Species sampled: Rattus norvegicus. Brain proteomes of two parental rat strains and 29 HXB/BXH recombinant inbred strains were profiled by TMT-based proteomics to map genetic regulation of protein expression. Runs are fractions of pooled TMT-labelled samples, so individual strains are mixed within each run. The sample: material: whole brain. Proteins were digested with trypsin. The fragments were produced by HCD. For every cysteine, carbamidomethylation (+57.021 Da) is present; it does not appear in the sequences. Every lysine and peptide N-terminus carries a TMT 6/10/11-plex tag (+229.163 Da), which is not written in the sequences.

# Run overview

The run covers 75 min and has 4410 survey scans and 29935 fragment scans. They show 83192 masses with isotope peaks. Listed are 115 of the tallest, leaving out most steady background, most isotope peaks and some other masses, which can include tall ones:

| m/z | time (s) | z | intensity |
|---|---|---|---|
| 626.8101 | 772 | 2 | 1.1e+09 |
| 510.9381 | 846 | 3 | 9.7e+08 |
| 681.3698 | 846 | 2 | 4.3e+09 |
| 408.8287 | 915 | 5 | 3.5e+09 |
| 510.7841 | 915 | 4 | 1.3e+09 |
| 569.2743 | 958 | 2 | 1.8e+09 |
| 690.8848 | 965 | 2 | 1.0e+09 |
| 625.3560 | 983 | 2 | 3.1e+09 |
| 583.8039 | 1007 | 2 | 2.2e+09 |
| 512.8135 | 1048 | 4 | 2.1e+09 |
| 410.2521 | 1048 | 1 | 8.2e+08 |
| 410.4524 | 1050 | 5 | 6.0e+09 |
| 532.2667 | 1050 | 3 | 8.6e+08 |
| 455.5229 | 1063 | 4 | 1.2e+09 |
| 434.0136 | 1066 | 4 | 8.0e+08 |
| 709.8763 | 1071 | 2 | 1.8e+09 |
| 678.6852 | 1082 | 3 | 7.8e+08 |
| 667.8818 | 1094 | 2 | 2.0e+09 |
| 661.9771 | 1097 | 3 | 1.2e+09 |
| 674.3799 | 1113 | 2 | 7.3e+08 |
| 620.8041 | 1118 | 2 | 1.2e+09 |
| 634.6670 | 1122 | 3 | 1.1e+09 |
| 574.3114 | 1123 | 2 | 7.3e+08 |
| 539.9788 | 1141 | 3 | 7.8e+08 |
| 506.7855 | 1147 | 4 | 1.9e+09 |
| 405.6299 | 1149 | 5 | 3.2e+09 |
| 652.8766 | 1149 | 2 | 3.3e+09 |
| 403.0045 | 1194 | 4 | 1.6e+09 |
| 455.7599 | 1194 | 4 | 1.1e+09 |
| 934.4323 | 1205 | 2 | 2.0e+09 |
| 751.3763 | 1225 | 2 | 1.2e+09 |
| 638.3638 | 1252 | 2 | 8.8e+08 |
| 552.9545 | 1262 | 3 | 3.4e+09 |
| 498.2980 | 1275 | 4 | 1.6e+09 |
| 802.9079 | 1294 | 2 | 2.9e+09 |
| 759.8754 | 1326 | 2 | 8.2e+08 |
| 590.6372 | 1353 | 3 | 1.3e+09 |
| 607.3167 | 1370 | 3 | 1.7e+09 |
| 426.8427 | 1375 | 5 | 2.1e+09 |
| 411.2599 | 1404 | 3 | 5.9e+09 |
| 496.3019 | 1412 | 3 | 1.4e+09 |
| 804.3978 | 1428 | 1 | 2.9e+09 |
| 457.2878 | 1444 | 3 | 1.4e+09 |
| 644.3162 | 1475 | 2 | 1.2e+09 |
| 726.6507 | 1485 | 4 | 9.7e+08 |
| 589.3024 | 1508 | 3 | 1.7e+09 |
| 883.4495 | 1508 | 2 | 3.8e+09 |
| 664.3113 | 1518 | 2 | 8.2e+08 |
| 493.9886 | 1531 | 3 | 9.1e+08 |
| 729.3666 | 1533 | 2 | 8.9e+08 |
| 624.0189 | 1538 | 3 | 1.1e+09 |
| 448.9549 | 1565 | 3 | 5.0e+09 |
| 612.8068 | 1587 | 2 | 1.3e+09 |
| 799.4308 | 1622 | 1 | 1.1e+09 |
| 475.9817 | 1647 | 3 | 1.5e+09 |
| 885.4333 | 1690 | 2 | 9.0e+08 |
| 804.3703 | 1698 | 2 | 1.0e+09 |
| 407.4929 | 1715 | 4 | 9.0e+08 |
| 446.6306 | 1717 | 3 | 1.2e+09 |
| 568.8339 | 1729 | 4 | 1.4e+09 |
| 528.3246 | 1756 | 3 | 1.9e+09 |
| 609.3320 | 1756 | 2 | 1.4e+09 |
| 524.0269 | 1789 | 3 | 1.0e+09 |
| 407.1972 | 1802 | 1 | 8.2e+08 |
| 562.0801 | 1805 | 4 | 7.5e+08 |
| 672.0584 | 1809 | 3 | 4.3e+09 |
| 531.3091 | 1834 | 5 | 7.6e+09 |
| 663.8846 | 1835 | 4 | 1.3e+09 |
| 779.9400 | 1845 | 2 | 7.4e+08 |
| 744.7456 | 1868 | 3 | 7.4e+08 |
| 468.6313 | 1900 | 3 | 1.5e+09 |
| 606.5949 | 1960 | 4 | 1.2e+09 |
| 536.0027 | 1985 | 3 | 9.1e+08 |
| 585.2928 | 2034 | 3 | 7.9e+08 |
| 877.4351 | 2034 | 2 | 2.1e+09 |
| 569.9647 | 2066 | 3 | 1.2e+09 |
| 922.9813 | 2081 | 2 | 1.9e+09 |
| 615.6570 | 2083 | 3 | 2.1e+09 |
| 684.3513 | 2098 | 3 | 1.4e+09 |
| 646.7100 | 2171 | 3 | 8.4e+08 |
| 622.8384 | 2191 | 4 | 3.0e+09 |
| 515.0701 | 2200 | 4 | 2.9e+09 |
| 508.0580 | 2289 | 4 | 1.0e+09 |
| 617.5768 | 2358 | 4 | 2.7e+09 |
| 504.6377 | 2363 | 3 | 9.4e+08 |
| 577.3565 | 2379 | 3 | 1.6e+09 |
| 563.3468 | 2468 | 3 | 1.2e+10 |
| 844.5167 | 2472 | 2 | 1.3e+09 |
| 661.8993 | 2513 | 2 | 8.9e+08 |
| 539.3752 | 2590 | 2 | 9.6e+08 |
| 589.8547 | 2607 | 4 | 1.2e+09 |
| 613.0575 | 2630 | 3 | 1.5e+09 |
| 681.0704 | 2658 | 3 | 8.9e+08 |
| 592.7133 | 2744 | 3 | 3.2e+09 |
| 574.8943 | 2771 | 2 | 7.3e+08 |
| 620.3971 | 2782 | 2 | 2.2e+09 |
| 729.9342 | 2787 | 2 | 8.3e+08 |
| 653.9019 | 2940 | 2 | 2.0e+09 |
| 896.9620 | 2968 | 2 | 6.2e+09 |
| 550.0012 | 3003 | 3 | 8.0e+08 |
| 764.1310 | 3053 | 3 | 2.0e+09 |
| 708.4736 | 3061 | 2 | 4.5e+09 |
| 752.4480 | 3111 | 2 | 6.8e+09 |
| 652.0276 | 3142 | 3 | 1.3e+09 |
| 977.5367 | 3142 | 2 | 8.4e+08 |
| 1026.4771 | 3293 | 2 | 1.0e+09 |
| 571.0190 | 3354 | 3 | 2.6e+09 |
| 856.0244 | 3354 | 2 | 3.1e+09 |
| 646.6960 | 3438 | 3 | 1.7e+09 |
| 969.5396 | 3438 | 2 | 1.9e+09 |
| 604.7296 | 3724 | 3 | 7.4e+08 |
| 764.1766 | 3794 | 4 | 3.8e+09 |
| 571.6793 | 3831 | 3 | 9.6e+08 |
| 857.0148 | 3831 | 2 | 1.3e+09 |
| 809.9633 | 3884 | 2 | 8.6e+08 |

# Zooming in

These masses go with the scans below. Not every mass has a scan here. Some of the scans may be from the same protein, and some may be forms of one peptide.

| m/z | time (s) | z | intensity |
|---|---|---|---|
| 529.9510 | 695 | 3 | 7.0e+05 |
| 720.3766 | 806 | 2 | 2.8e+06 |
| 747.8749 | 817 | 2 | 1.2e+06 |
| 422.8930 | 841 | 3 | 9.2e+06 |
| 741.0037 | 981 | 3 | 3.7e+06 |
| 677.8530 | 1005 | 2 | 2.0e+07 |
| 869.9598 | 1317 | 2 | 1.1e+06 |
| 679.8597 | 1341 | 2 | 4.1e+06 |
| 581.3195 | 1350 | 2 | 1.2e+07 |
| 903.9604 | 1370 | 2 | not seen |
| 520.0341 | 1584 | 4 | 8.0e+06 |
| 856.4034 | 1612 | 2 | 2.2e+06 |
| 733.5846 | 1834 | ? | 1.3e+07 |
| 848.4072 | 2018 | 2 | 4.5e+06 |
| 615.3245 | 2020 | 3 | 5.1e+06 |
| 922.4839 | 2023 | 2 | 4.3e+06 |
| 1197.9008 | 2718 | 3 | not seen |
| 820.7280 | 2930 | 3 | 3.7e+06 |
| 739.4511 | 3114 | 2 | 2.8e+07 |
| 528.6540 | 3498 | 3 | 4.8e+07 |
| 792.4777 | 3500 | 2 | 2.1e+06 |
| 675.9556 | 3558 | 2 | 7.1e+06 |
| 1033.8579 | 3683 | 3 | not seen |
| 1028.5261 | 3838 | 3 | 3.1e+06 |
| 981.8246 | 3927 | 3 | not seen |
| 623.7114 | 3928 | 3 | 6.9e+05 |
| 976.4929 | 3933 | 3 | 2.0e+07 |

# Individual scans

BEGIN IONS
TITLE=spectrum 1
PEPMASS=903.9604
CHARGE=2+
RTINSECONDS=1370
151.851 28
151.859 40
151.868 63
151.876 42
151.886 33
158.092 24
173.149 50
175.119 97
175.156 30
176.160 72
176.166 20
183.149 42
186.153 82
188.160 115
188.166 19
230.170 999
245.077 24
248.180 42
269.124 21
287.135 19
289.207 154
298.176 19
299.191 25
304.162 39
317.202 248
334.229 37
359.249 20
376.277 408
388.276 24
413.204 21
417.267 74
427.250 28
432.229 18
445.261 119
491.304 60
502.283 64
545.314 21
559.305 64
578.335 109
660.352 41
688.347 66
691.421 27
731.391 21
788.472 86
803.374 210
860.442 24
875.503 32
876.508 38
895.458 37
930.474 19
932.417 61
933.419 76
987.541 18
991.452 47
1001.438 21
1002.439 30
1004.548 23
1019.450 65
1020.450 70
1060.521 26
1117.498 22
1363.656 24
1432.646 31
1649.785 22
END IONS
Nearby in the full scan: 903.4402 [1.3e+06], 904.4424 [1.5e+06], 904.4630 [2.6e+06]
ID: SQGGEDESPLSDK
Conf.: 0.99
Protein: Repressor of RNA polymerase III transcription MAF1 homolog (Maf1, Q5XIH0)
Annotated peaks:
230.170 intact tag
245.077 int. ED
289.207 a1
298.176 int. SPL
317.202 b1
359.249 y1-17
376.277 y1
413.204 int. PLSD
417.267 a2
427.250 b2-18
445.261 b2
491.304 y2
502.283 b3
559.305 b4
578.335 y3
660.352 a5
688.347 b5
691.421 y4
788.472 y5
803.374 b6
875.503 y6
932.417 b7
991.452 a8
1001.438 b8-18
1004.548 y7
1019.450 b8
1020.450 b8 iso1

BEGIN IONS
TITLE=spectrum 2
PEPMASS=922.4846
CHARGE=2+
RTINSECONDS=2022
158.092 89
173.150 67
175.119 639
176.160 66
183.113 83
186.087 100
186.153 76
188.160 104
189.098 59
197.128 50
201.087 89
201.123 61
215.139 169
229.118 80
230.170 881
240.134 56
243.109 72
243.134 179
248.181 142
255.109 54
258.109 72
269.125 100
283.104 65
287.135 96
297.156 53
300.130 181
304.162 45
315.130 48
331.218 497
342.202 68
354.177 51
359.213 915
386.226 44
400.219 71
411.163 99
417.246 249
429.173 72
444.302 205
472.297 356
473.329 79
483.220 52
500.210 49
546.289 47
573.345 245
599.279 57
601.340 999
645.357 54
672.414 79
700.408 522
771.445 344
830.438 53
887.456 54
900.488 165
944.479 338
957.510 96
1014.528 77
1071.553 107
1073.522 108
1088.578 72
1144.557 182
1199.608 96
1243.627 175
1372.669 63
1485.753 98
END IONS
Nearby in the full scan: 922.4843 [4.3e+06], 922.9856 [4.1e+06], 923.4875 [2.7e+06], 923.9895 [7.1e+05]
ID: ELEVAEGGGQVELER
Conf.: 0.99
Protein: Hsp90 co-chaperone Cdc37 (Cdc37, Q63692)
Annotated peaks:
158.092 y1-17
175.119 y1
186.087 int. GQ
201.087 int. AE
201.123 int. EV-28
215.139 int. LE-28
229.118 int. EV
230.170 intact tag
243.109 int. GGQ
243.134 int. LE
258.109 int. AEG
287.135 y2-17
300.130 int. GGGQ
304.162 y2
315.130 int. AEGG
331.218 a1
342.202 int. LEV
359.213 b1
400.219 y3-17
417.246 y3
444.302 a2
472.297 b2
546.289 y4
573.345 a3
601.340 b3
645.357 y5
672.414 a4
700.408 b4
771.445 b5
830.438 y7
887.456 y8
900.488 b6
944.479 y9
957.510 b7
1014.528 b8
1071.553 b9
1073.522 y10
1144.557 y11
1199.608 b10
1243.627 y12
1372.669 y13
1485.753 y14

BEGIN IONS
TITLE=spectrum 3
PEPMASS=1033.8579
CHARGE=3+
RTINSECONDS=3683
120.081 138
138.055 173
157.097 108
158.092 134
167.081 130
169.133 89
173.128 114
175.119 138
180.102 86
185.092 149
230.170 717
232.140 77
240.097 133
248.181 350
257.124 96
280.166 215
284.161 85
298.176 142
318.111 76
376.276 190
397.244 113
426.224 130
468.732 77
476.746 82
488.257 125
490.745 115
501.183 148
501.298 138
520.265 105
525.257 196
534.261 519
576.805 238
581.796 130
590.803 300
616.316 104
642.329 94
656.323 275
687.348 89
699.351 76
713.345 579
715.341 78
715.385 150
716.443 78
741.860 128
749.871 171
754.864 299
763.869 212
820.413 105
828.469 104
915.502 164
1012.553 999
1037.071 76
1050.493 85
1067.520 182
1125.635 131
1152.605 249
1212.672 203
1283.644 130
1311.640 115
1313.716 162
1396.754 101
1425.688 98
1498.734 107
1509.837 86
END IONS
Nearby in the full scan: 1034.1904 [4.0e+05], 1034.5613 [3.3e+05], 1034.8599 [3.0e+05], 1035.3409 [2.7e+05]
ID: RDACFTSLMNTLM[Oxidation]TSLPSLVQQQGR
Conf.: 0.99
Protein: Neurochondrin (Ncdn, O35095)
Annotated peaks:
120.081 immonium F
157.097 int. PS-28
158.092 y1-17
167.081 int. PS-18
175.119 y1
185.092 int. PS
230.170 intact tag
232.140 y2
257.124 int. QQ
280.166 int. SLP-18
298.176 int. SLP
397.244 int. PSLV
488.257 y4
490.745 b6(2+)
501.298 b2
525.257 b7-18(2+)
534.261 b7(2+)
581.796 b8-18(2+)
590.803 b8(2+)
616.316 y5
656.323 b9(2+)
713.345 b10(2+)
715.341 b4-17
715.385 y6
754.864 b11-18(2+)
763.869 b11(2+)
820.413 b12(2+)
828.469 y7
915.502 y8
1012.553 y9
1050.493 b7-17
1067.520 b7
1125.635 y10
1212.672 y11
1283.644 a9
1311.640 b9
1313.716 y12
1396.754 y13-64
1425.688 b10
1509.837 y14-64

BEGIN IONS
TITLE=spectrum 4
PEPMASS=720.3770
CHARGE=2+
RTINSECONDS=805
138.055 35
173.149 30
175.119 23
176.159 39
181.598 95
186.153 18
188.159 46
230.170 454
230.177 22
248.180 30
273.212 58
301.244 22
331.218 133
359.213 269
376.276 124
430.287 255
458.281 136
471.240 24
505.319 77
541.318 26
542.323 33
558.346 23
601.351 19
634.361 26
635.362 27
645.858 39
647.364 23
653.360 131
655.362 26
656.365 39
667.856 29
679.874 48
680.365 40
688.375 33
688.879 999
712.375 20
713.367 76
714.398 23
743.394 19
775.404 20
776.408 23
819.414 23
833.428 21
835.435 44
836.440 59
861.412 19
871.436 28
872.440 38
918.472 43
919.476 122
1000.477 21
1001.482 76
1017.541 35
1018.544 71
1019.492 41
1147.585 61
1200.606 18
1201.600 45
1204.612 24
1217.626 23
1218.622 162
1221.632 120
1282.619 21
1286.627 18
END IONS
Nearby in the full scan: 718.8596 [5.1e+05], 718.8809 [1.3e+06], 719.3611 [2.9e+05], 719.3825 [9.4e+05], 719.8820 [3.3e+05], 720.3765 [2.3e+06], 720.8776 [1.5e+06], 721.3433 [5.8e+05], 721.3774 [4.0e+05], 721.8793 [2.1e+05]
ID: EVM[Oxidation]NSEEK
Conf.: 0.99
Protein: Mitogen-activated protein kinase 10 (Mapk10, P49187)
Annotated peaks:
230.170 intact tag
331.218 a1
359.213 b1
376.276 y1
430.287 a2
458.281 b2
505.319 y2
541.318 b3-64
634.361 y3
655.362 b4-64
688.375 prec-64(2+)
835.435 y5
871.436 b6-64
918.472 y6-64
1000.477 b7-64
1017.541 y7-64

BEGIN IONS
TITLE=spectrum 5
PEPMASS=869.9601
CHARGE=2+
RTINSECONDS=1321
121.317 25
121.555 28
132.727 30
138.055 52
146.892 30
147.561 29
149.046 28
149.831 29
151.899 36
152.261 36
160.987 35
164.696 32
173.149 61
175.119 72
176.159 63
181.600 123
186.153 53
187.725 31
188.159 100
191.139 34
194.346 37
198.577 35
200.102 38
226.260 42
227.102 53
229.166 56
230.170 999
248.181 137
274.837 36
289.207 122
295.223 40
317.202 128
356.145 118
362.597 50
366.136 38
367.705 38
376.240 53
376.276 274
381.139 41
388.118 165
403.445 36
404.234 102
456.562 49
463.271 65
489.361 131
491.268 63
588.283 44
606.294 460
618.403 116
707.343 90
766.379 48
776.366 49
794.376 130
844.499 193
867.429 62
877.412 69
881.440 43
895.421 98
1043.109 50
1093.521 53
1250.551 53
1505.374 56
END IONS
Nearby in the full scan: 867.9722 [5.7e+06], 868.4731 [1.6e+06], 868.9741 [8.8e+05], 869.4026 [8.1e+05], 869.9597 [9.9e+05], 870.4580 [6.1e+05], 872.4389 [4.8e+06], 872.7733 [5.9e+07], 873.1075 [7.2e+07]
ID: SSSDTSTPEELK
Conf.: 0.99
Protein: BTB/POZ domain-containing protein 8 (Btbd8, D4A0X3)
Annotated peaks:
227.102 int. PE
230.170 intact tag
289.207 a1
317.202 b1
356.145 int. PEE
376.240 a2
376.276 y1
404.234 b2
463.271 a3
489.361 y2
491.268 b3
588.283 b4-18
606.294 b4
618.403 y3
707.343 b5
766.379 a6
776.366 b6-18
794.376 b6
844.499 y5
867.429 a7
877.412 b7-18
895.421 b7
1250.551 b10

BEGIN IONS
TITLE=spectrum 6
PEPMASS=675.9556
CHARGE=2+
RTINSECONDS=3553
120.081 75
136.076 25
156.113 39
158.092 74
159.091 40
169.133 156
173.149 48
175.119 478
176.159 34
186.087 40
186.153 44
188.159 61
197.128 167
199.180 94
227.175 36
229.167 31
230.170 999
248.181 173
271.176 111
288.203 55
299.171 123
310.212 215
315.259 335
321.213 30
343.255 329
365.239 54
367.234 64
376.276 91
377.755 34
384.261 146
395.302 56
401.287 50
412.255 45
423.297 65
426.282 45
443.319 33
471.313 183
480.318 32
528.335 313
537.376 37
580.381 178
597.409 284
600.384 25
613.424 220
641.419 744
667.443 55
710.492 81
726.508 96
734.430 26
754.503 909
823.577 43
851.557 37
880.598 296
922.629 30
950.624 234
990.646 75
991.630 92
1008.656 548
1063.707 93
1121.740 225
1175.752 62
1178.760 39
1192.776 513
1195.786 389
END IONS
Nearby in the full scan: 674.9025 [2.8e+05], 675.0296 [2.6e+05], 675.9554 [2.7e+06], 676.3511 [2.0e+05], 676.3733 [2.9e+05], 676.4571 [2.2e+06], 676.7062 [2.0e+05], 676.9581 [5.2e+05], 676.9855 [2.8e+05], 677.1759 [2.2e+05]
ID: IQGLIPVLLR
Conf.: 0.99
Protein: Atypical kinase COQ8B, mitochondrial (Coq8b, Q6AY19)
Annotated peaks:
158.092 y1-17
169.133 int. PV-28
175.119 y1
186.087 int. QG
197.128 int. PV
199.180 int. LI-28
227.175 int. LI
230.170 intact tag
271.176 y2-17
288.203 y2
299.171 int. QGL
310.212 int. IPV
315.259 a1
343.255 b1
384.261 y3-17
401.287 y3
412.255 int. QGLI
423.297 int. LIPV
443.319 a2
471.313 b2
528.335 b3
580.381 y5-17
597.409 y5
613.424 a4
641.419 b4
667.443 prec-17(2+)
710.492 y6
726.508 a5
754.503 b5
823.577 y7
851.557 b6
880.598 y8
922.629 a7
950.624 b7
991.630 y9-17
1008.656 y9
1063.707 b8

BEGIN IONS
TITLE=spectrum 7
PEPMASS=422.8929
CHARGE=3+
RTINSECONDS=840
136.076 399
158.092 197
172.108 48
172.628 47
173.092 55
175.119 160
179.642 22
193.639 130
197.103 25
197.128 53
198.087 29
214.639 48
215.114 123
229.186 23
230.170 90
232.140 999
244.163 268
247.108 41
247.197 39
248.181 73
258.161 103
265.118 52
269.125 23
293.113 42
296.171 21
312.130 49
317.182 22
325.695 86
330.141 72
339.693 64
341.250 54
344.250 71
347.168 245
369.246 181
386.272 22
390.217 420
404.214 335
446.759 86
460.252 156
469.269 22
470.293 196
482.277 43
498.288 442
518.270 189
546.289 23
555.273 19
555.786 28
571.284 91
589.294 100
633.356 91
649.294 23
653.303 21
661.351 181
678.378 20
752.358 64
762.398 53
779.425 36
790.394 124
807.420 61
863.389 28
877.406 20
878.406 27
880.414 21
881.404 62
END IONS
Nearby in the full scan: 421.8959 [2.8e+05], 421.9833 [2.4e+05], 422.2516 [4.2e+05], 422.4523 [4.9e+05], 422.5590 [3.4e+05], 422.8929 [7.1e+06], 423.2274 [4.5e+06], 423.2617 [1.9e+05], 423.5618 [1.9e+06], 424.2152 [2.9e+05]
ID: REYEIDGR
Conf.: 0.99
Protein: Disks large homolog 4 (Dlg4, P31016)
Annotated peaks:
136.076 immonium Y
158.092 y1-17
175.119 y1
193.639 b1(2+)
197.103 y5(3+)
215.114 y2-17
230.170 intact tag
232.140 y2
258.161 b2(2+)
265.118 int. EY-28
293.113 int. EY
330.141 y3-17
339.693 b3(2+)
347.168 y3
386.272 b1
404.214 b4(2+)
460.252 y4
498.288 b2-17
518.270 b6(2+)
571.284 y5-18
589.294 y5
661.351 b3-17
678.378 b3
752.358 y6
779.425 a4
790.394 b4-17
807.420 b4
863.389 y7-18
881.404 y7

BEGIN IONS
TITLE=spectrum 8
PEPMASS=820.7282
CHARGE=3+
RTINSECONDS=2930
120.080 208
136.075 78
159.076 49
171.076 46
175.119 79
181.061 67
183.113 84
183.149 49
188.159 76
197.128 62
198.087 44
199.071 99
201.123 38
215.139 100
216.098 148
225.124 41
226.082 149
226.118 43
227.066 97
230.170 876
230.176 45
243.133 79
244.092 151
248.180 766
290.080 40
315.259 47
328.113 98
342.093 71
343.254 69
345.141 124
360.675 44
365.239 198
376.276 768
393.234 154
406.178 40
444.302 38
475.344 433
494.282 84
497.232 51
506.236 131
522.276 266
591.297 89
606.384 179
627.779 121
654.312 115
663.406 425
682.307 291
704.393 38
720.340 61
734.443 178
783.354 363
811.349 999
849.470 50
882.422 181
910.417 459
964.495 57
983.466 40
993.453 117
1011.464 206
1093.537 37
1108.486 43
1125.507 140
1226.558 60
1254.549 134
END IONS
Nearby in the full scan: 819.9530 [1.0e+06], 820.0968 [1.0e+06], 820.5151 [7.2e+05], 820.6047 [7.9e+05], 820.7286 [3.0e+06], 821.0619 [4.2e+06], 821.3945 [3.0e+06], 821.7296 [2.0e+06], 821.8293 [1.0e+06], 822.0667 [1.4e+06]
ID: YECEVTNELEDDAGMVK
Conf.: 0.99
Protein: Hyaluronan and proteoglycan link protein 4 (Hapln4, A0ABK0LGA2)
Annotated peaks:
136.075 immonium Y
183.113 int. VT-18
198.087 int. TN-18
201.123 int. VT
215.139 int. EL-28
216.098 int. TN
225.124 int. EL-18
226.082 int. NE-18
230.170 intact tag
243.133 int. EL
244.092 int. NE
290.080 int. EC
345.141 int. TNE
365.239 a1
376.276 y1
393.234 b1
475.344 y2
494.282 a2
522.276 b2
606.384 y3
654.312 a3
663.406 y4
682.307 b3
734.443 y5
783.354 a4
811.349 b4
849.470 y6
882.422 a5
910.417 b5
964.495 y7
983.466 a6
993.453 b6-18
1011.464 b6
1093.537 y8
1108.486 b7-17
1125.507 b7
1226.558 a8
1254.549 b8

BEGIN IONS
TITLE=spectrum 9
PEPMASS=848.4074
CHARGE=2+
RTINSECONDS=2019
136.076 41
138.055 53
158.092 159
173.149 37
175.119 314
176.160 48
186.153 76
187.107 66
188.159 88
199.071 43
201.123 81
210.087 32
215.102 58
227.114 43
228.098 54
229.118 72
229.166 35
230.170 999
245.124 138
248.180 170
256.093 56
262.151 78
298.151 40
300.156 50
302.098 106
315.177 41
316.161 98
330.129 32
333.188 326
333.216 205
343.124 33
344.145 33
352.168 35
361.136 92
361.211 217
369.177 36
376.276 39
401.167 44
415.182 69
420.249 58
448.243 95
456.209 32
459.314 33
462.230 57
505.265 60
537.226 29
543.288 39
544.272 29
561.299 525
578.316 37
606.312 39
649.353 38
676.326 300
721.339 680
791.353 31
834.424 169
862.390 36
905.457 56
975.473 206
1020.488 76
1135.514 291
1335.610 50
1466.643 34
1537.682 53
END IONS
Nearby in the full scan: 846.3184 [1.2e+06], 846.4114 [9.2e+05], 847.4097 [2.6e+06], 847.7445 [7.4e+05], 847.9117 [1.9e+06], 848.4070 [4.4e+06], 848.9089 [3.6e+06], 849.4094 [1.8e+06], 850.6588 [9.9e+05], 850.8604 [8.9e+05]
ID: MSGTDLADDVEASR
Conf.: 0.99
Protein: Regulator of G-protein signaling 3 (Rgs3, P49797)
Annotated peaks:
158.092 y1-17
175.119 y1
187.107 int. DV-28
201.123 int. DL-28
215.102 int. DV
229.118 int. DL
230.170 intact tag
245.124 y2-17
262.151 y2
300.156 int. DLA
302.098 int. ADD
315.177 y3-18
316.161 y3-17
330.129 int. DDV
333.188 y3
333.216 a1
344.145 int. DVE
361.136 int. SGTD
361.211 b1
401.167 int. ADDV
415.182 int. DLAD
420.249 a2
448.243 b2
462.230 y4
505.265 b3
543.288 y5-18
544.272 y5-17
561.299 y5
578.316 a4
606.312 b4
676.326 y6
721.339 b5
791.353 y7
834.424 b6
862.390 y8
905.457 b7
975.473 y9
1020.488 b8
1135.514 b9
1335.610 y13

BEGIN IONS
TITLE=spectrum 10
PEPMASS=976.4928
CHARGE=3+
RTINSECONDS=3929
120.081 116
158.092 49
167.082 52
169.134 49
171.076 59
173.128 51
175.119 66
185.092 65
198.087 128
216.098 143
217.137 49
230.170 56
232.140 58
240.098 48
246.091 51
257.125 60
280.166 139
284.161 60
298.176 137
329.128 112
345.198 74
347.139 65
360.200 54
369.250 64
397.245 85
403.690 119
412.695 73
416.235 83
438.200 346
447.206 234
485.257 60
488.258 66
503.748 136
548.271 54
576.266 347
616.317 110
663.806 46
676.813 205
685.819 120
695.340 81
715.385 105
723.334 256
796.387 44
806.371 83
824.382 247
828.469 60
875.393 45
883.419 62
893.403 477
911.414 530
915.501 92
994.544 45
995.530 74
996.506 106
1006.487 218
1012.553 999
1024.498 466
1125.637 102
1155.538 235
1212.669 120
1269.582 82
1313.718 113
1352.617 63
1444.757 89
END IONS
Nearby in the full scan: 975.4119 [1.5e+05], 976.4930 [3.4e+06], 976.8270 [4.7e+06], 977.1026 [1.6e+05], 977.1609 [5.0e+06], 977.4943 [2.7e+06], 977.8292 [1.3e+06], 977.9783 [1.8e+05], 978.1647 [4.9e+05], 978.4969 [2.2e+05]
Against scan 3, this peptide measures about 172.10 Da lighter. Shared peaks include that scan's y5, y6, y7, y8, y9, y10, y11 and y12.
ID: DACFTSLMNTLMTSLPSLVQQQGR
Conf.: 0.99
Protein: Neurochondrin (Ncdn, O35095)
Annotated peaks:
120.081 immonium F
158.092 y1-17
167.082 int. PS-18
175.119 y1
185.092 int. PS
198.087 int. NT-18
216.098 int. NT
230.170 intact tag
232.140 y2
246.091 int. MN
257.125 int. QQ
280.166 int. SLP-18
298.176 int. SLP
329.128 int. MNT-18
345.198 b1
347.139 int. MNT
360.200 y3
397.245 int. PSLV
416.235 b2
488.258 y4
548.271 a3
576.266 b3
616.317 y5
695.340 a4
715.385 y6
723.334 b4
796.387 a5
806.371 b5-18
824.382 b5
828.469 y7
883.419 a6
893.403 b6-18
911.414 b6
915.501 y8
994.544 y9-18
995.530 y9-17
996.506 a7
1006.487 b7-18
1012.553 y9
1024.498 b7
1125.637 y10
1155.538 b8
1212.669 y11
1269.582 b9
1313.718 y12
1352.617 b10-18
1444.757 y13

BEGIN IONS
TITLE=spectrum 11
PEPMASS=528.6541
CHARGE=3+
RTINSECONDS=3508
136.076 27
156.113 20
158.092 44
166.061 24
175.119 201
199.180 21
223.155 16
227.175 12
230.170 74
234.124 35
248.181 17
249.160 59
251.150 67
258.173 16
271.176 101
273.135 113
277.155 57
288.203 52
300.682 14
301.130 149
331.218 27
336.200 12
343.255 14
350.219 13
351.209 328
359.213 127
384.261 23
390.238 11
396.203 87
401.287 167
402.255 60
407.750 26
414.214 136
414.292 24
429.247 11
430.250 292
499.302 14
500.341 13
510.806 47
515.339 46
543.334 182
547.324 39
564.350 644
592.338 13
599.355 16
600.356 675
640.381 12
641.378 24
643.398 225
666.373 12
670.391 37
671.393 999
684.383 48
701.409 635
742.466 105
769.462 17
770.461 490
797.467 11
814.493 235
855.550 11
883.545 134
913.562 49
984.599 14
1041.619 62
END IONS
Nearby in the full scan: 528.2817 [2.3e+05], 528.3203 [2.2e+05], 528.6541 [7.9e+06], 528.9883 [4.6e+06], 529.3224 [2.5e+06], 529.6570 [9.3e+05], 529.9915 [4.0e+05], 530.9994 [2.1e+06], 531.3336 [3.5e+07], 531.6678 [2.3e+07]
ID: EAIGAVIHYLLR
Conf.: 0.99
Protein: Neurochondrin (Ncdn, O35095)
Annotated peaks:
136.076 immonium Y
158.092 y1-17
175.119 y1
199.180 int. LL-28
223.155 int. IH-28
227.175 int. LL
230.170 intact tag
249.160 int. YL-28
251.150 int. IH
271.176 y2-17
273.135 int. HY-28
277.155 int. YL
288.203 y2
301.130 int. HY
331.218 a1
350.219 int. VIH
351.209 y5(2+)
359.213 b1
384.261 y3-17
390.238 int. YLL
401.287 y3
402.255 a2
407.750 y6(2+)
414.214 int. IHY
430.250 b2
510.806 b8(2+)
515.339 a3
543.334 b3
547.324 y4-17
564.350 y4
592.338 b9(2+)
600.356 b4
643.398 a5
671.393 b5
684.383 y5-17
701.409 y5
742.466 a6
770.461 b6
797.467 y6-17
814.493 y6
855.550 a7
883.545 b7
913.562 y7
984.599 y8
1041.619 y9

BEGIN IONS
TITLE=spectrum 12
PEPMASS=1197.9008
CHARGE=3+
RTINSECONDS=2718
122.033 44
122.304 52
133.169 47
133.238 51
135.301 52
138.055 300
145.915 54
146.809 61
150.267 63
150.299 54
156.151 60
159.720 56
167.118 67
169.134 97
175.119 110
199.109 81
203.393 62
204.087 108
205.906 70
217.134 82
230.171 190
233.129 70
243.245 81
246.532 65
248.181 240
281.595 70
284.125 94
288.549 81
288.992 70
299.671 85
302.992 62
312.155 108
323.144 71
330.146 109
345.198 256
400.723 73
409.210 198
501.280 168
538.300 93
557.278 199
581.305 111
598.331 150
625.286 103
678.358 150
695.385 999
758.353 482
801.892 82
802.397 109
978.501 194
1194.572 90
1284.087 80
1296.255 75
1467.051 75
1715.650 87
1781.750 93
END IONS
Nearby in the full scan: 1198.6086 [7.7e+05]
ID: DPDSNPYSLLDTSEPEPPVDSEPGEPPPASAR
Conf.: 0.90
Protein: FMR1 autosomal homolog 2 (Fxr2, A0A8J8YNR6)
Annotated peaks:
175.119 y1
230.171 intact tag
284.125 int. EPG
299.671 y6(2+)
312.155 int. PVD
345.198 b1
409.210 int. PPVD
501.280 y5
557.278 b3
581.305 y6-17
598.331 y6
625.286 int. PPVDSE
678.358 y7-17
695.385 y7
758.353 b5
801.892 y16(2+)
802.397 y16(2+) iso1
978.501 y10
1194.572 y12

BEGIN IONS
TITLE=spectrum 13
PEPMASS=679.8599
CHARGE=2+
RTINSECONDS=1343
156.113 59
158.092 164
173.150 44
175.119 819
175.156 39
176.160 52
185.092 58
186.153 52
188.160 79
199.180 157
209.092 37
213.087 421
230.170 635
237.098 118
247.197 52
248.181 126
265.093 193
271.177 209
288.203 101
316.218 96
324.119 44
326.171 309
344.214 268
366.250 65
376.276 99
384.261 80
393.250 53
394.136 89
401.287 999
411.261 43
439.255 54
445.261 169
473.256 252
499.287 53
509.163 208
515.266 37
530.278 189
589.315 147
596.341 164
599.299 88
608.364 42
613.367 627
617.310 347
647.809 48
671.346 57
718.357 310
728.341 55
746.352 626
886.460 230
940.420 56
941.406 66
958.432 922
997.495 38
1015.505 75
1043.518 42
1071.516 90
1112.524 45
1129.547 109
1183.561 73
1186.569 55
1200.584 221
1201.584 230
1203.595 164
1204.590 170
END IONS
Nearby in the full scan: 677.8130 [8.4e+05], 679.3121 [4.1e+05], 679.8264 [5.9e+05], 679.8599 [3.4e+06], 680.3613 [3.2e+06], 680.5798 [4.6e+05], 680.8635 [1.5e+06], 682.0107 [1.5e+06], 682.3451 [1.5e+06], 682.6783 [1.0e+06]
ID: NEGSEPDLIR
Conf.: 0.99
Protein: Syntaxin-8 (Stx8, Q9Z2Q7)
Annotated peaks:
158.092 y1-17
175.119 y1
185.092 int. PD-28
213.087 int. PD
230.170 intact tag
271.177 y2-17
288.203 y2
316.218 a1
326.171 int. PDL
344.214 b1
384.261 y3-17
401.287 y3
439.255 int. PDLI
445.261 a2
473.256 b2
499.287 y4-17
530.278 b3
589.315 a4
596.341 y5-17
599.299 b4-18
613.367 y5
617.310 b4
671.346 prec-17(2+)
718.357 a5
728.341 b5-18
746.352 b5
886.460 y8
940.420 b7-18
941.406 b7-17
958.432 b7
997.495 y9-18
1015.505 y9
1043.518 a8
1071.516 b8

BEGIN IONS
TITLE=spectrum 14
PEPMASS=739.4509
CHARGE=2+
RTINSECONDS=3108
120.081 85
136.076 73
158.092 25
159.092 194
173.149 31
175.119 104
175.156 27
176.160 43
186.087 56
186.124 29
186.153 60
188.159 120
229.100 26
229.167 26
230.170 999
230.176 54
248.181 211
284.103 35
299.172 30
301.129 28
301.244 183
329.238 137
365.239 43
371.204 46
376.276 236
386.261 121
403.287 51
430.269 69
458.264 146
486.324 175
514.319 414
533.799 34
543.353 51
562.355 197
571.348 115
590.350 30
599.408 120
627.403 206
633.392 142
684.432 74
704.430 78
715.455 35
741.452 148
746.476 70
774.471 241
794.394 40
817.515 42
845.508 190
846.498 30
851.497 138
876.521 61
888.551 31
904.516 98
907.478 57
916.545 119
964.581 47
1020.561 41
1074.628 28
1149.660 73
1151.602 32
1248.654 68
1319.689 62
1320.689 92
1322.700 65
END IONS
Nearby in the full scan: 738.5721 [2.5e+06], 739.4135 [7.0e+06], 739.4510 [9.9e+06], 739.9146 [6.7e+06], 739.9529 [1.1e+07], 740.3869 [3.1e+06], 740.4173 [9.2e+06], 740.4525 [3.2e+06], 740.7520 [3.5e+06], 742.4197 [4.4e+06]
ID: VGQLFAAWK
Conf.: 0.65
Runners-up: VGQIFAAWK (0.35)
Protein: Hyaluronan and proteoglycan link protein 4 (Hapln4, A0ABK0LGA2)
Annotated peaks (top candidate):
120.081 immonium F
158.092 int. GQ-28
159.092 immonium W
186.087 int. GQ
230.170 intact tag
299.172 int. GQL
301.244 a1
329.238 b1
376.276 y1
386.261 b2
486.324 a3
514.319 b3
562.355 y2
599.408 a4
627.403 b4
633.392 y3
704.430 y4
746.476 a5
774.471 b5
817.515 a6
845.508 b6
851.497 y5
888.551 a7
916.545 b7
964.581 y6
1149.660 y8
Apparently also in the isolation window: PMILGYWNVR/2 at m/z 739.41, with y1 175.119, b2 458.264, b3 571.348, b4 684.432, b5 741.452, y6 794.394, b6 904.516, y7 907.478, y8 1020.561, y9 1151.602

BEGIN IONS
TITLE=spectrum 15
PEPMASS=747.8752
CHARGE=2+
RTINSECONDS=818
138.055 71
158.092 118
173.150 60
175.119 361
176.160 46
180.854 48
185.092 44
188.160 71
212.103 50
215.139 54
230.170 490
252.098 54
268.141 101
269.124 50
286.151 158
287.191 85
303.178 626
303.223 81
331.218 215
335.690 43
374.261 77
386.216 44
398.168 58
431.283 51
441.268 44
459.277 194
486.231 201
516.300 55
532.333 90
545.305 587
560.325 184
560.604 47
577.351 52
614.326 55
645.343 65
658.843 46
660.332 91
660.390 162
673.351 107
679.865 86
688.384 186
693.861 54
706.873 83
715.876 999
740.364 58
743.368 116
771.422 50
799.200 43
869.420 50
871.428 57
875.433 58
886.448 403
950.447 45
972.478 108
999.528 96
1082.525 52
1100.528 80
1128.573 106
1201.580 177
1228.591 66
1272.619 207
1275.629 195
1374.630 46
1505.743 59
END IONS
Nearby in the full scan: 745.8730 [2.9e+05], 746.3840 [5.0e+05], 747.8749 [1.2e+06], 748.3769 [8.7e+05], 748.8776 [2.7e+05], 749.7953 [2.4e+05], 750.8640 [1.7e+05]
ID: TQTQM[Oxidation]DLEQR
Conf.: 0.99
Protein: Phosphatidylinositol transfer protein, membrane-associated 2 (Pitpnm2, A0A8I6AUE0)
Annotated peaks:
158.092 y1-17
175.119 y1
230.170 intact tag
286.151 y2-17
303.178 y2
303.223 a1
331.218 b1
431.283 a2
441.268 b2-18
459.277 b2
532.333 a3
545.305 y4
560.325 b3
660.332 y5
660.390 a4
688.384 b4
715.876 prec-64(2+)
743.368 y6-64
771.422 b5-64
871.428 y7-64
886.448 b6-64
950.447 b6
972.478 y8-64
999.528 b7-64
1100.528 y9-64
1128.573 b8-64

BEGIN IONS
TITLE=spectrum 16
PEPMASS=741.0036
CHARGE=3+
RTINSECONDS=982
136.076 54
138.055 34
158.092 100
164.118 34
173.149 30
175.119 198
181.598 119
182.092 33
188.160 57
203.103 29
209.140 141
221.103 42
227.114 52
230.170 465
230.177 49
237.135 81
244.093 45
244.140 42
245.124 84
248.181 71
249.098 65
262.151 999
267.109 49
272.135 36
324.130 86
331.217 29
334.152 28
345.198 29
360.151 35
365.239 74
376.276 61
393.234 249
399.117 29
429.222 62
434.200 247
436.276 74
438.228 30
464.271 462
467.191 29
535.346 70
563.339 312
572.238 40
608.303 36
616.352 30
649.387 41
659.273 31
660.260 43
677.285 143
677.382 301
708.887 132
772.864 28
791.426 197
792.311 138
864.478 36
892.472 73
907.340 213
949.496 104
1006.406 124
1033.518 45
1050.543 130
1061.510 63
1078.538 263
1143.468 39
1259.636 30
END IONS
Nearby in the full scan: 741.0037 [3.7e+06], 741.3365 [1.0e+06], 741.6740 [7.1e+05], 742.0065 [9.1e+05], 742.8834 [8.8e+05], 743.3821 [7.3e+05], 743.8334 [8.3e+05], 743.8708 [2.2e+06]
ID: YAVNNTGEHVDDQDGDSR
Conf.: 0.99
Protein: GATOR complex protein NPRL3 (Nprl3, A6HDB0)
Annotated peaks:
136.076 immonium Y
158.092 y1-17
175.119 y1
209.140 int. HV-28
230.170 intact tag
237.135 int. HV
244.093 int. DQ
244.140 y2-18
245.124 y2-17
249.098 int. EH-18
262.151 y2
267.109 int. EH
324.130 int. GEH
360.151 y3-17
365.239 a1
393.234 b1
434.200 y4
436.276 a2
464.271 b2
467.191 int. HVDD
535.346 a3
563.339 b3
572.238 y10(2+)
608.303 b9(2+)
649.387 a4
659.273 y6-18
660.260 y6-17
677.285 y6
677.382 b4
772.864 b12(2+)
791.426 b5
792.311 y7
864.478 a6
892.472 b6
907.340 y8
949.496 b7
1006.406 y9
1050.543 a8
1061.510 b8-17
1078.538 b8
1143.468 y10

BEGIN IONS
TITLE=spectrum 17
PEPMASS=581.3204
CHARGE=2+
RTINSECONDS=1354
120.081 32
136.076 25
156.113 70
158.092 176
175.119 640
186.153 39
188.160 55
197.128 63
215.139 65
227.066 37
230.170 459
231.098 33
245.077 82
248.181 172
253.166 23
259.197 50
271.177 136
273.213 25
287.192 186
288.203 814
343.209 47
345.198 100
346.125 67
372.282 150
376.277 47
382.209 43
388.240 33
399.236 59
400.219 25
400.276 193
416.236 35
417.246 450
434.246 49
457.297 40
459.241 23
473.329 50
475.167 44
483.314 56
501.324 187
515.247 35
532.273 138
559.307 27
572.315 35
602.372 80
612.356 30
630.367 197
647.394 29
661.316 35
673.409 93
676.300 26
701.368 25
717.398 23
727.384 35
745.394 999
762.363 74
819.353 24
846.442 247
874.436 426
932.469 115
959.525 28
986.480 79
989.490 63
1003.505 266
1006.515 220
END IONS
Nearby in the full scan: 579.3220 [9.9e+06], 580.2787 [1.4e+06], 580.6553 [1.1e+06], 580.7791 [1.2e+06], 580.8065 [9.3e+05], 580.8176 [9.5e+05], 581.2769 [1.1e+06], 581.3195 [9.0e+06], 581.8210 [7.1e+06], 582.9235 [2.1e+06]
ID: GLTEDEIR
Conf.: 0.99
Protein: Atypical kinase COQ8B, mitochondrial (Coq8b, Q6AY19)
Annotated peaks:
158.092 y1-17
175.119 y1
197.128 int. LT-18
215.139 int. LT
227.066 int. ED-18
230.170 intact tag
231.098 int. TE
245.077 int. ED
259.197 a1
271.177 y2-17
287.192 b1
288.203 y2
346.125 int. TED
372.282 a2
399.236 y3-18
400.219 y3-17
400.276 b2
417.246 y3
473.329 a3
475.167 int. TEDE
483.314 b3-18
501.324 b3
515.247 y4-17
532.273 y4
572.315 prec-18(2+)
602.372 a4
612.356 b4-18
630.367 b4
661.316 y5
717.398 a5
727.384 b5-18
745.394 b5
762.363 y6
846.442 a6
874.436 b6

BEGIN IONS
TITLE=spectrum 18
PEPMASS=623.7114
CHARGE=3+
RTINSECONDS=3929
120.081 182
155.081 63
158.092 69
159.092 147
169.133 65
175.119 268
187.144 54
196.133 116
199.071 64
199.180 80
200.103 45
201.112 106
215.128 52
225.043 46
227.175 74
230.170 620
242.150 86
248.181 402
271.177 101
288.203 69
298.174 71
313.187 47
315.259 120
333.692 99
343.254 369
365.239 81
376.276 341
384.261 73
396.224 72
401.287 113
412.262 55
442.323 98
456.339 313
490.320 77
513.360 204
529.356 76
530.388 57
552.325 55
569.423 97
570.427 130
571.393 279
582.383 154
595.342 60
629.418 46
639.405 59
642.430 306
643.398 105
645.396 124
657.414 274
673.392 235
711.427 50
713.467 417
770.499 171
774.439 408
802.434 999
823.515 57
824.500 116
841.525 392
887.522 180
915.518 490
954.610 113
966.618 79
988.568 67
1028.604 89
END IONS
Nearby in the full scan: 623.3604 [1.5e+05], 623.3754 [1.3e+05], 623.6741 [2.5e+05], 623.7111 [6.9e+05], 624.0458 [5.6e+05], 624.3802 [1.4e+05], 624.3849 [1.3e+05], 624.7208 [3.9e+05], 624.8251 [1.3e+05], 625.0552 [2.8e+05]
ID: ILGCELIQAAGILLR
Conf.: 0.99
Protein: Cyclin-L1 (Ccnl1, Q9R1Q2)
Annotated peaks:
158.092 y1-17
175.119 y1
199.180 int. LI-28
200.103 int. QA
227.175 int. LI
230.170 intact tag
242.150 int. IQ
271.177 y2-17
288.203 y2
313.187 int. IQA
315.259 a1
343.254 b1
384.261 y3-17
401.287 y3
456.339 b2
513.360 b3
571.393 y5
642.430 y6
645.396 a4
673.392 b4
713.467 y7
774.439 a5
802.434 b5
824.500 y8-17
841.525 y8
887.522 a6
915.518 b6
954.610 y9
1028.604 b7

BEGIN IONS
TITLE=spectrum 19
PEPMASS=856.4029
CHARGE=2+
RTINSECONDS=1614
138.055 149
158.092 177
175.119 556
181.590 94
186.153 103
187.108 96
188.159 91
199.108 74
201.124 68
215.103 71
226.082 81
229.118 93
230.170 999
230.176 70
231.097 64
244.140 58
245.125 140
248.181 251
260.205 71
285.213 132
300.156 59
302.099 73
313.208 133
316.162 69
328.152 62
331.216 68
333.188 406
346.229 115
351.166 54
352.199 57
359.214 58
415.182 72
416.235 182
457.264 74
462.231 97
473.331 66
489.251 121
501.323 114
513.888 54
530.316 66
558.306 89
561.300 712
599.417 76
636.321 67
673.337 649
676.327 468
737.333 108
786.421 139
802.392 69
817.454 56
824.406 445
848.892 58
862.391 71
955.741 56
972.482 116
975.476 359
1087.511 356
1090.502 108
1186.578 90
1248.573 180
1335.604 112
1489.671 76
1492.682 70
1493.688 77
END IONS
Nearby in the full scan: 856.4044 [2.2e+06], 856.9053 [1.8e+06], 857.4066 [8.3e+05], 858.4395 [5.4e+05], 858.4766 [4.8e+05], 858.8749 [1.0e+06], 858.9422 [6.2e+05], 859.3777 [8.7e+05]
Relative to scan 9, the neutral mass is about 15.99 Da heavier. The peaks in common include scan 9's y1, y3, y4, y5, y6, y8, y9 and y13. Moved by the same mass: scan 9's b5 to 737.333.
ID: M[Oxidation]SGTDLADDVEASR
Conf.: 0.99
Protein: Regulator of G-protein signaling 3 (Rgs3, P49797)
Annotated peaks:
158.092 y1-17
175.119 y1
230.170 intact tag
244.140 y2-18
245.125 y2-17
300.156 int. DLA
302.099 int. ADD
316.162 y3-17
333.188 y3
415.182 int. DLAD
457.264 b3-64
462.231 y4
558.306 b4-64
561.300 y5
673.337 b5-64
676.327 y6
737.333 b5
786.421 b6-64
824.406 prec-64(2+)
862.391 y8
972.482 b8-64
975.476 y9
1087.511 b9-64
1090.502 y10
1186.578 b10-64
1248.573 y12
1335.604 y13

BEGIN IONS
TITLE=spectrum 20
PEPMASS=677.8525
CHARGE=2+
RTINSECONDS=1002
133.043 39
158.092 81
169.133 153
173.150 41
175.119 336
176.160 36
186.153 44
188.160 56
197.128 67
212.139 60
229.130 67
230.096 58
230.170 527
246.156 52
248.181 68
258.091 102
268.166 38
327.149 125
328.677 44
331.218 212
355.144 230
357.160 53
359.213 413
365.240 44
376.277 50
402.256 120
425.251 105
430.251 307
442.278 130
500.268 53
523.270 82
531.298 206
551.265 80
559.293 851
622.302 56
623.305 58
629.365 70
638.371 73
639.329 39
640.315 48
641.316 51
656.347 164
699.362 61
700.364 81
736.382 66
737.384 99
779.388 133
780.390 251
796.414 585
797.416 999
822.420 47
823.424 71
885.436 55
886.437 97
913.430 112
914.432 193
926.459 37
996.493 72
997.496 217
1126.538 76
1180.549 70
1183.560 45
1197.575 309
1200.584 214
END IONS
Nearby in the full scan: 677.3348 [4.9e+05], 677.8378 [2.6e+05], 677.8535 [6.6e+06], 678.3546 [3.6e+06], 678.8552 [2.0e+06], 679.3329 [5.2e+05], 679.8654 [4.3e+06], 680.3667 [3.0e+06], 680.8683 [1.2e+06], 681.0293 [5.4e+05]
ID: EAEPPCPVAR
Conf.: 0.99
Protein: Opioid growth factor receptor (Ogfr, Q9QXY4)
Annotated peaks:
133.043 immonium C(cam)
158.092 y1-17
169.133 int. PV-28
175.119 y1
197.128 int. PV
229.130 y2-17
230.096 int. PC-28
230.170 intact tag
246.156 y2
258.091 int. PC
268.166 int. PVA
331.218 a1
355.144 int. PPC
357.160 int. CPV
359.213 b1
402.256 a2
425.251 y4-17
430.251 b2
442.278 y4
531.298 a3
551.265 int. PPCPV
559.293 b3
622.302 int. PPCPVA
656.347 b4
699.362 y6
779.388 y7-17
796.414 y7
885.436 a6
913.430 b6
996.493 y9

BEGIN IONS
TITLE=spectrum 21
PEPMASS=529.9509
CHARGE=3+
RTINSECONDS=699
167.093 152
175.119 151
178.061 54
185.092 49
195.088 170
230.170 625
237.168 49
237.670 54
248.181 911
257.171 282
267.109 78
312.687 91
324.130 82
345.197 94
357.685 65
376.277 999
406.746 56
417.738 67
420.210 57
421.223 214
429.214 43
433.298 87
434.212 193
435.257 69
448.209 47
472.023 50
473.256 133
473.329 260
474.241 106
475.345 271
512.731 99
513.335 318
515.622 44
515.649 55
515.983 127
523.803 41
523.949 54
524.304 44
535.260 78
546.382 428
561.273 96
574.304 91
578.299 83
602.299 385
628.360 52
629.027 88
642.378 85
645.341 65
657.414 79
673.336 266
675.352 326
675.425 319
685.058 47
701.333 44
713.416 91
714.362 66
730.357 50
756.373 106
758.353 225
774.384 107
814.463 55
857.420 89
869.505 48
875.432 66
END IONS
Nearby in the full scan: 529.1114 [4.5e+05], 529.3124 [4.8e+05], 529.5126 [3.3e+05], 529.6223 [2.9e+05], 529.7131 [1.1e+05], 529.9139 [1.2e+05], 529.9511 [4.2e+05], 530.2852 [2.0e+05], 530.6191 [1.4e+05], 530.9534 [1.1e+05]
ID: ENEATTAEHK
Conf.: 0.99
Protein: BTB/POZ domain-containing protein 8 (Btbd8, D4A0X3)
Annotated peaks:
230.170 intact tag
257.171 y2(2+)
312.687 y3-18(2+)
376.277 y1
473.256 b2
513.335 y2
523.949 prec-18(3+)
574.304 a3
602.299 b3
642.378 y3
645.341 a4
673.336 b4
713.416 y4
756.373 b5-18
774.384 b5
814.463 y5
857.420 b6-18
875.432 b6

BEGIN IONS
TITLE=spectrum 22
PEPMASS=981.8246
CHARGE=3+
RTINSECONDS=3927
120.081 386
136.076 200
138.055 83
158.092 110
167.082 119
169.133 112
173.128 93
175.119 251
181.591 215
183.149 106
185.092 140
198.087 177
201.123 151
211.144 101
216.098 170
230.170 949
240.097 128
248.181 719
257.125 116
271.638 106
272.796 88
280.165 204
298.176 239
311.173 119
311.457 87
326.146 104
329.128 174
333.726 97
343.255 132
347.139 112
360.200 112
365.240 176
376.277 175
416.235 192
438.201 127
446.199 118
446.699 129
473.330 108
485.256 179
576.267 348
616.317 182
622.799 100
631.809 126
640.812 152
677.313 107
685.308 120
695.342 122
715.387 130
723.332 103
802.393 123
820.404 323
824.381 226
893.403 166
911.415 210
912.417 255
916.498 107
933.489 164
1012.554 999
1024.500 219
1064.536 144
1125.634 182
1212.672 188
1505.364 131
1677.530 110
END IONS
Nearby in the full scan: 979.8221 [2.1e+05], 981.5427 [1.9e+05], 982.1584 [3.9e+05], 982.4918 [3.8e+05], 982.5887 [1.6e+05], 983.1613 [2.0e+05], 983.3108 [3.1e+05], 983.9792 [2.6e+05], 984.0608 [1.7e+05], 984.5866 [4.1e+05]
Relative to scan 10, the neutral mass is about 16.00 Da heavier. Shared peaks include scan 10's b7, y1, y3, y5, y6, y9, y10 and y11.
ID: DACFTSLMNTLM[Oxidation]TSLPSLVQQQGR
Conf.: 0.55
Runners-up: DACFTSLM[Oxidation]NTLMTSLPSLVQQQGR (0.40)
Protein: Neurochondrin (Ncdn, O35095)
Annotated peaks (top candidate):
120.081 immonium F
158.092 y1-17
175.119 y1
230.170 intact tag
280.165 int. SLP-18
298.176 int. SLP
329.128 int. MNT-18
347.139 int. MNT
360.200 y3
416.235 b2
576.267 b3
616.317 y5
695.342 a4
715.387 y6
723.332 b4
824.381 b5
893.403 b6-18
911.415 b6
1012.554 y9
1024.500 b7
1125.634 y10
1212.672 y11

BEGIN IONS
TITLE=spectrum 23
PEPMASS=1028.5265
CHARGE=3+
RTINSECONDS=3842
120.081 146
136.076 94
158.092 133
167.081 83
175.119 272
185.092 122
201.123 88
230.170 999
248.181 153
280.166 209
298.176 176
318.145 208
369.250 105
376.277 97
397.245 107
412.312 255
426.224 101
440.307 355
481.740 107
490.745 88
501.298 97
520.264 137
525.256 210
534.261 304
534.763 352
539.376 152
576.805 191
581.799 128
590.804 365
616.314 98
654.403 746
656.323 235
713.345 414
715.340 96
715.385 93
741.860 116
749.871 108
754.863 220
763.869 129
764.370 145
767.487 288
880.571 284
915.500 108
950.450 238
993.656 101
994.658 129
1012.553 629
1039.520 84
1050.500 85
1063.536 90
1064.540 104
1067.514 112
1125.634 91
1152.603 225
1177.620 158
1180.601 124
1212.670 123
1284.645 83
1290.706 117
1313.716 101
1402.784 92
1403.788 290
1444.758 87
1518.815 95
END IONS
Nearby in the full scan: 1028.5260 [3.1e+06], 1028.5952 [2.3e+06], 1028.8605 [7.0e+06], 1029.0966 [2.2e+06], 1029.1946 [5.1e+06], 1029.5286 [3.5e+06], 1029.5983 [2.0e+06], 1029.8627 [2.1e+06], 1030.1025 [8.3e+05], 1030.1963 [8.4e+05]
Against scan 3, this peptide measures about 15.99 Da lighter. Shared peaks include scan 3's y1, y5, y6, y8, y9, y10, y11 and y12.
ID: RDACFTSLMNTLMTSLPSLVQQQGR
Conf.: 0.99
Protein: Neurochondrin (Ncdn, O35095)
Annotated peaks:
120.081 immonium F
158.092 y1-17
175.119 y1
230.170 intact tag
280.166 int. SLP-18
298.176 int. SLP
397.245 int. PSLV
481.740 b6-18(2+)
490.745 b6(2+)
501.298 b2
525.256 b7-18(2+)
534.261 b7(2+)
534.763 b7(2+) iso1
581.799 b8-18(2+)
590.804 b8(2+)
616.314 y5
656.323 b9(2+)
713.345 b10(2+)
715.340 b4-17
715.385 y6
754.863 b11-18(2+)
763.869 b11(2+)
764.370 b11(2+) iso1
915.500 y8
1012.553 y9
1039.520 a7
1067.514 b7
1125.634 y10
1152.603 a8
1180.601 b8
1212.670 y11
1313.716 y12
1444.758 y13

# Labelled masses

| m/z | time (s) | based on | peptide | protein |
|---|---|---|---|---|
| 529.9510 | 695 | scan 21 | ENEATTAEHK | Btbd8 |
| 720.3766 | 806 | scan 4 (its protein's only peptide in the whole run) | EVM[Oxidation]NSEEK | Mapk10 (rests on one peptide) |
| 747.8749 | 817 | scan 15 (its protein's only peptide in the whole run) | TQTQM[Oxidation]DLEQR | Pitpnm2 (rests on one peptide) |
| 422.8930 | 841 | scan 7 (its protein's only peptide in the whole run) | REYEIDGR | Dlg4 (rests on one peptide) |
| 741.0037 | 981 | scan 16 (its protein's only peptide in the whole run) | YAVNNTGEHVDDQDGDSR | Nprl3 (rests on one peptide) |
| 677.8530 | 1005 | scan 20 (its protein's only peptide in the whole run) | EAEPPCPVAR | Ogfr (rests on one peptide) |
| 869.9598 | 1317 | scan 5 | SSSDTSTPEELK | Btbd8 |
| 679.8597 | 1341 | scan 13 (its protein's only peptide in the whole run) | NEGSEPDLIR | Stx8 (rests on one peptide) |
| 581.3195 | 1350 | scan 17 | GLTEDEIR | Coq8b |
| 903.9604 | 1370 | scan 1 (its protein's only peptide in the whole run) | SQGGEDESPLSDK | Maf1 (rests on one peptide) |
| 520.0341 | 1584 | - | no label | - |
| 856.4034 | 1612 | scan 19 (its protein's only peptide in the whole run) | M[Oxidation]SGTDLADDVEASR | Rgs3 (rests on one peptide) |
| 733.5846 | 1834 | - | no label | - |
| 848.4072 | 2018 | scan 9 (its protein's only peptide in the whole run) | MSGTDLADDVEASR | Rgs3 (rests on one peptide) |
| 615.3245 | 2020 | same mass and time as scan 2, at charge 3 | ELEVAEGGGQVELER | Cdc37 |
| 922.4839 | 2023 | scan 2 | ELEVAEGGGQVELER | Cdc37 |
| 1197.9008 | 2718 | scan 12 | DPDSNPYSLLDTSEPEPPVDSEPGEPPPASAR | Fxr2 |
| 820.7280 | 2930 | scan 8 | YECEVTNELEDDAGMVK | Hapln4 |
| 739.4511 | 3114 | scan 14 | VGQLFAAWK (I or L uncertain) | Hapln4 |
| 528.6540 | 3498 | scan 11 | EAIGAVIHYLLR | Ncdn |
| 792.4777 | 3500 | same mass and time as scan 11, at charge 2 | EAIGAVIHYLLR | Ncdn |
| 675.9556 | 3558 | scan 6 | IQGLIPVLLR | Coq8b |
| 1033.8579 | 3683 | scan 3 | RDACFTSLMNTLM[Oxidation]TSLPSLVQQQGR | Ncdn |
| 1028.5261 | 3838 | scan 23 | RDACFTSLMNTLMTSLPSLVQQQGR | Ncdn |
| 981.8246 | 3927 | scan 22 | DACFTSLMNTLM[Oxidation]TSLPSLVQQQGR (site uncertain) | Ncdn |
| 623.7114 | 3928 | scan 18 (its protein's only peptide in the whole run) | ILGCELIQAAGILLR | Ccnl1 (rests on one peptide) |
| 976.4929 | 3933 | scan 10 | DACFTSLMNTLMTSLPSLVQQQGR | Ncdn |

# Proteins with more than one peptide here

- Scans 3, 10, 11, 22 and 23: 3 peptides of Neurochondrin (Ncdn, O35095). These scans cover residues 370-381 and 538-562 of its 729 residues.
- Scans 5 and 21: 2 peptides of BTB/POZ domain-containing protein 8 (Btbd8, D4A0X3). These scans cover residues 1258-1269 and 1448-1457 of its 1749 residues.
- Scans 6 and 17: 2 peptides of Atypical kinase COQ8B, mitochondrial (Coq8b, Q6AY19). These scans cover residues 54-61 and 462-471 of its 528 residues.
- Scans 8 and 14: 2 peptides of Hyaluronan and proteoglycan link protein 4 (Hapln4, A0ABK0LGA2). These scans cover residues 251-267 and 410-418 of its 509 residues.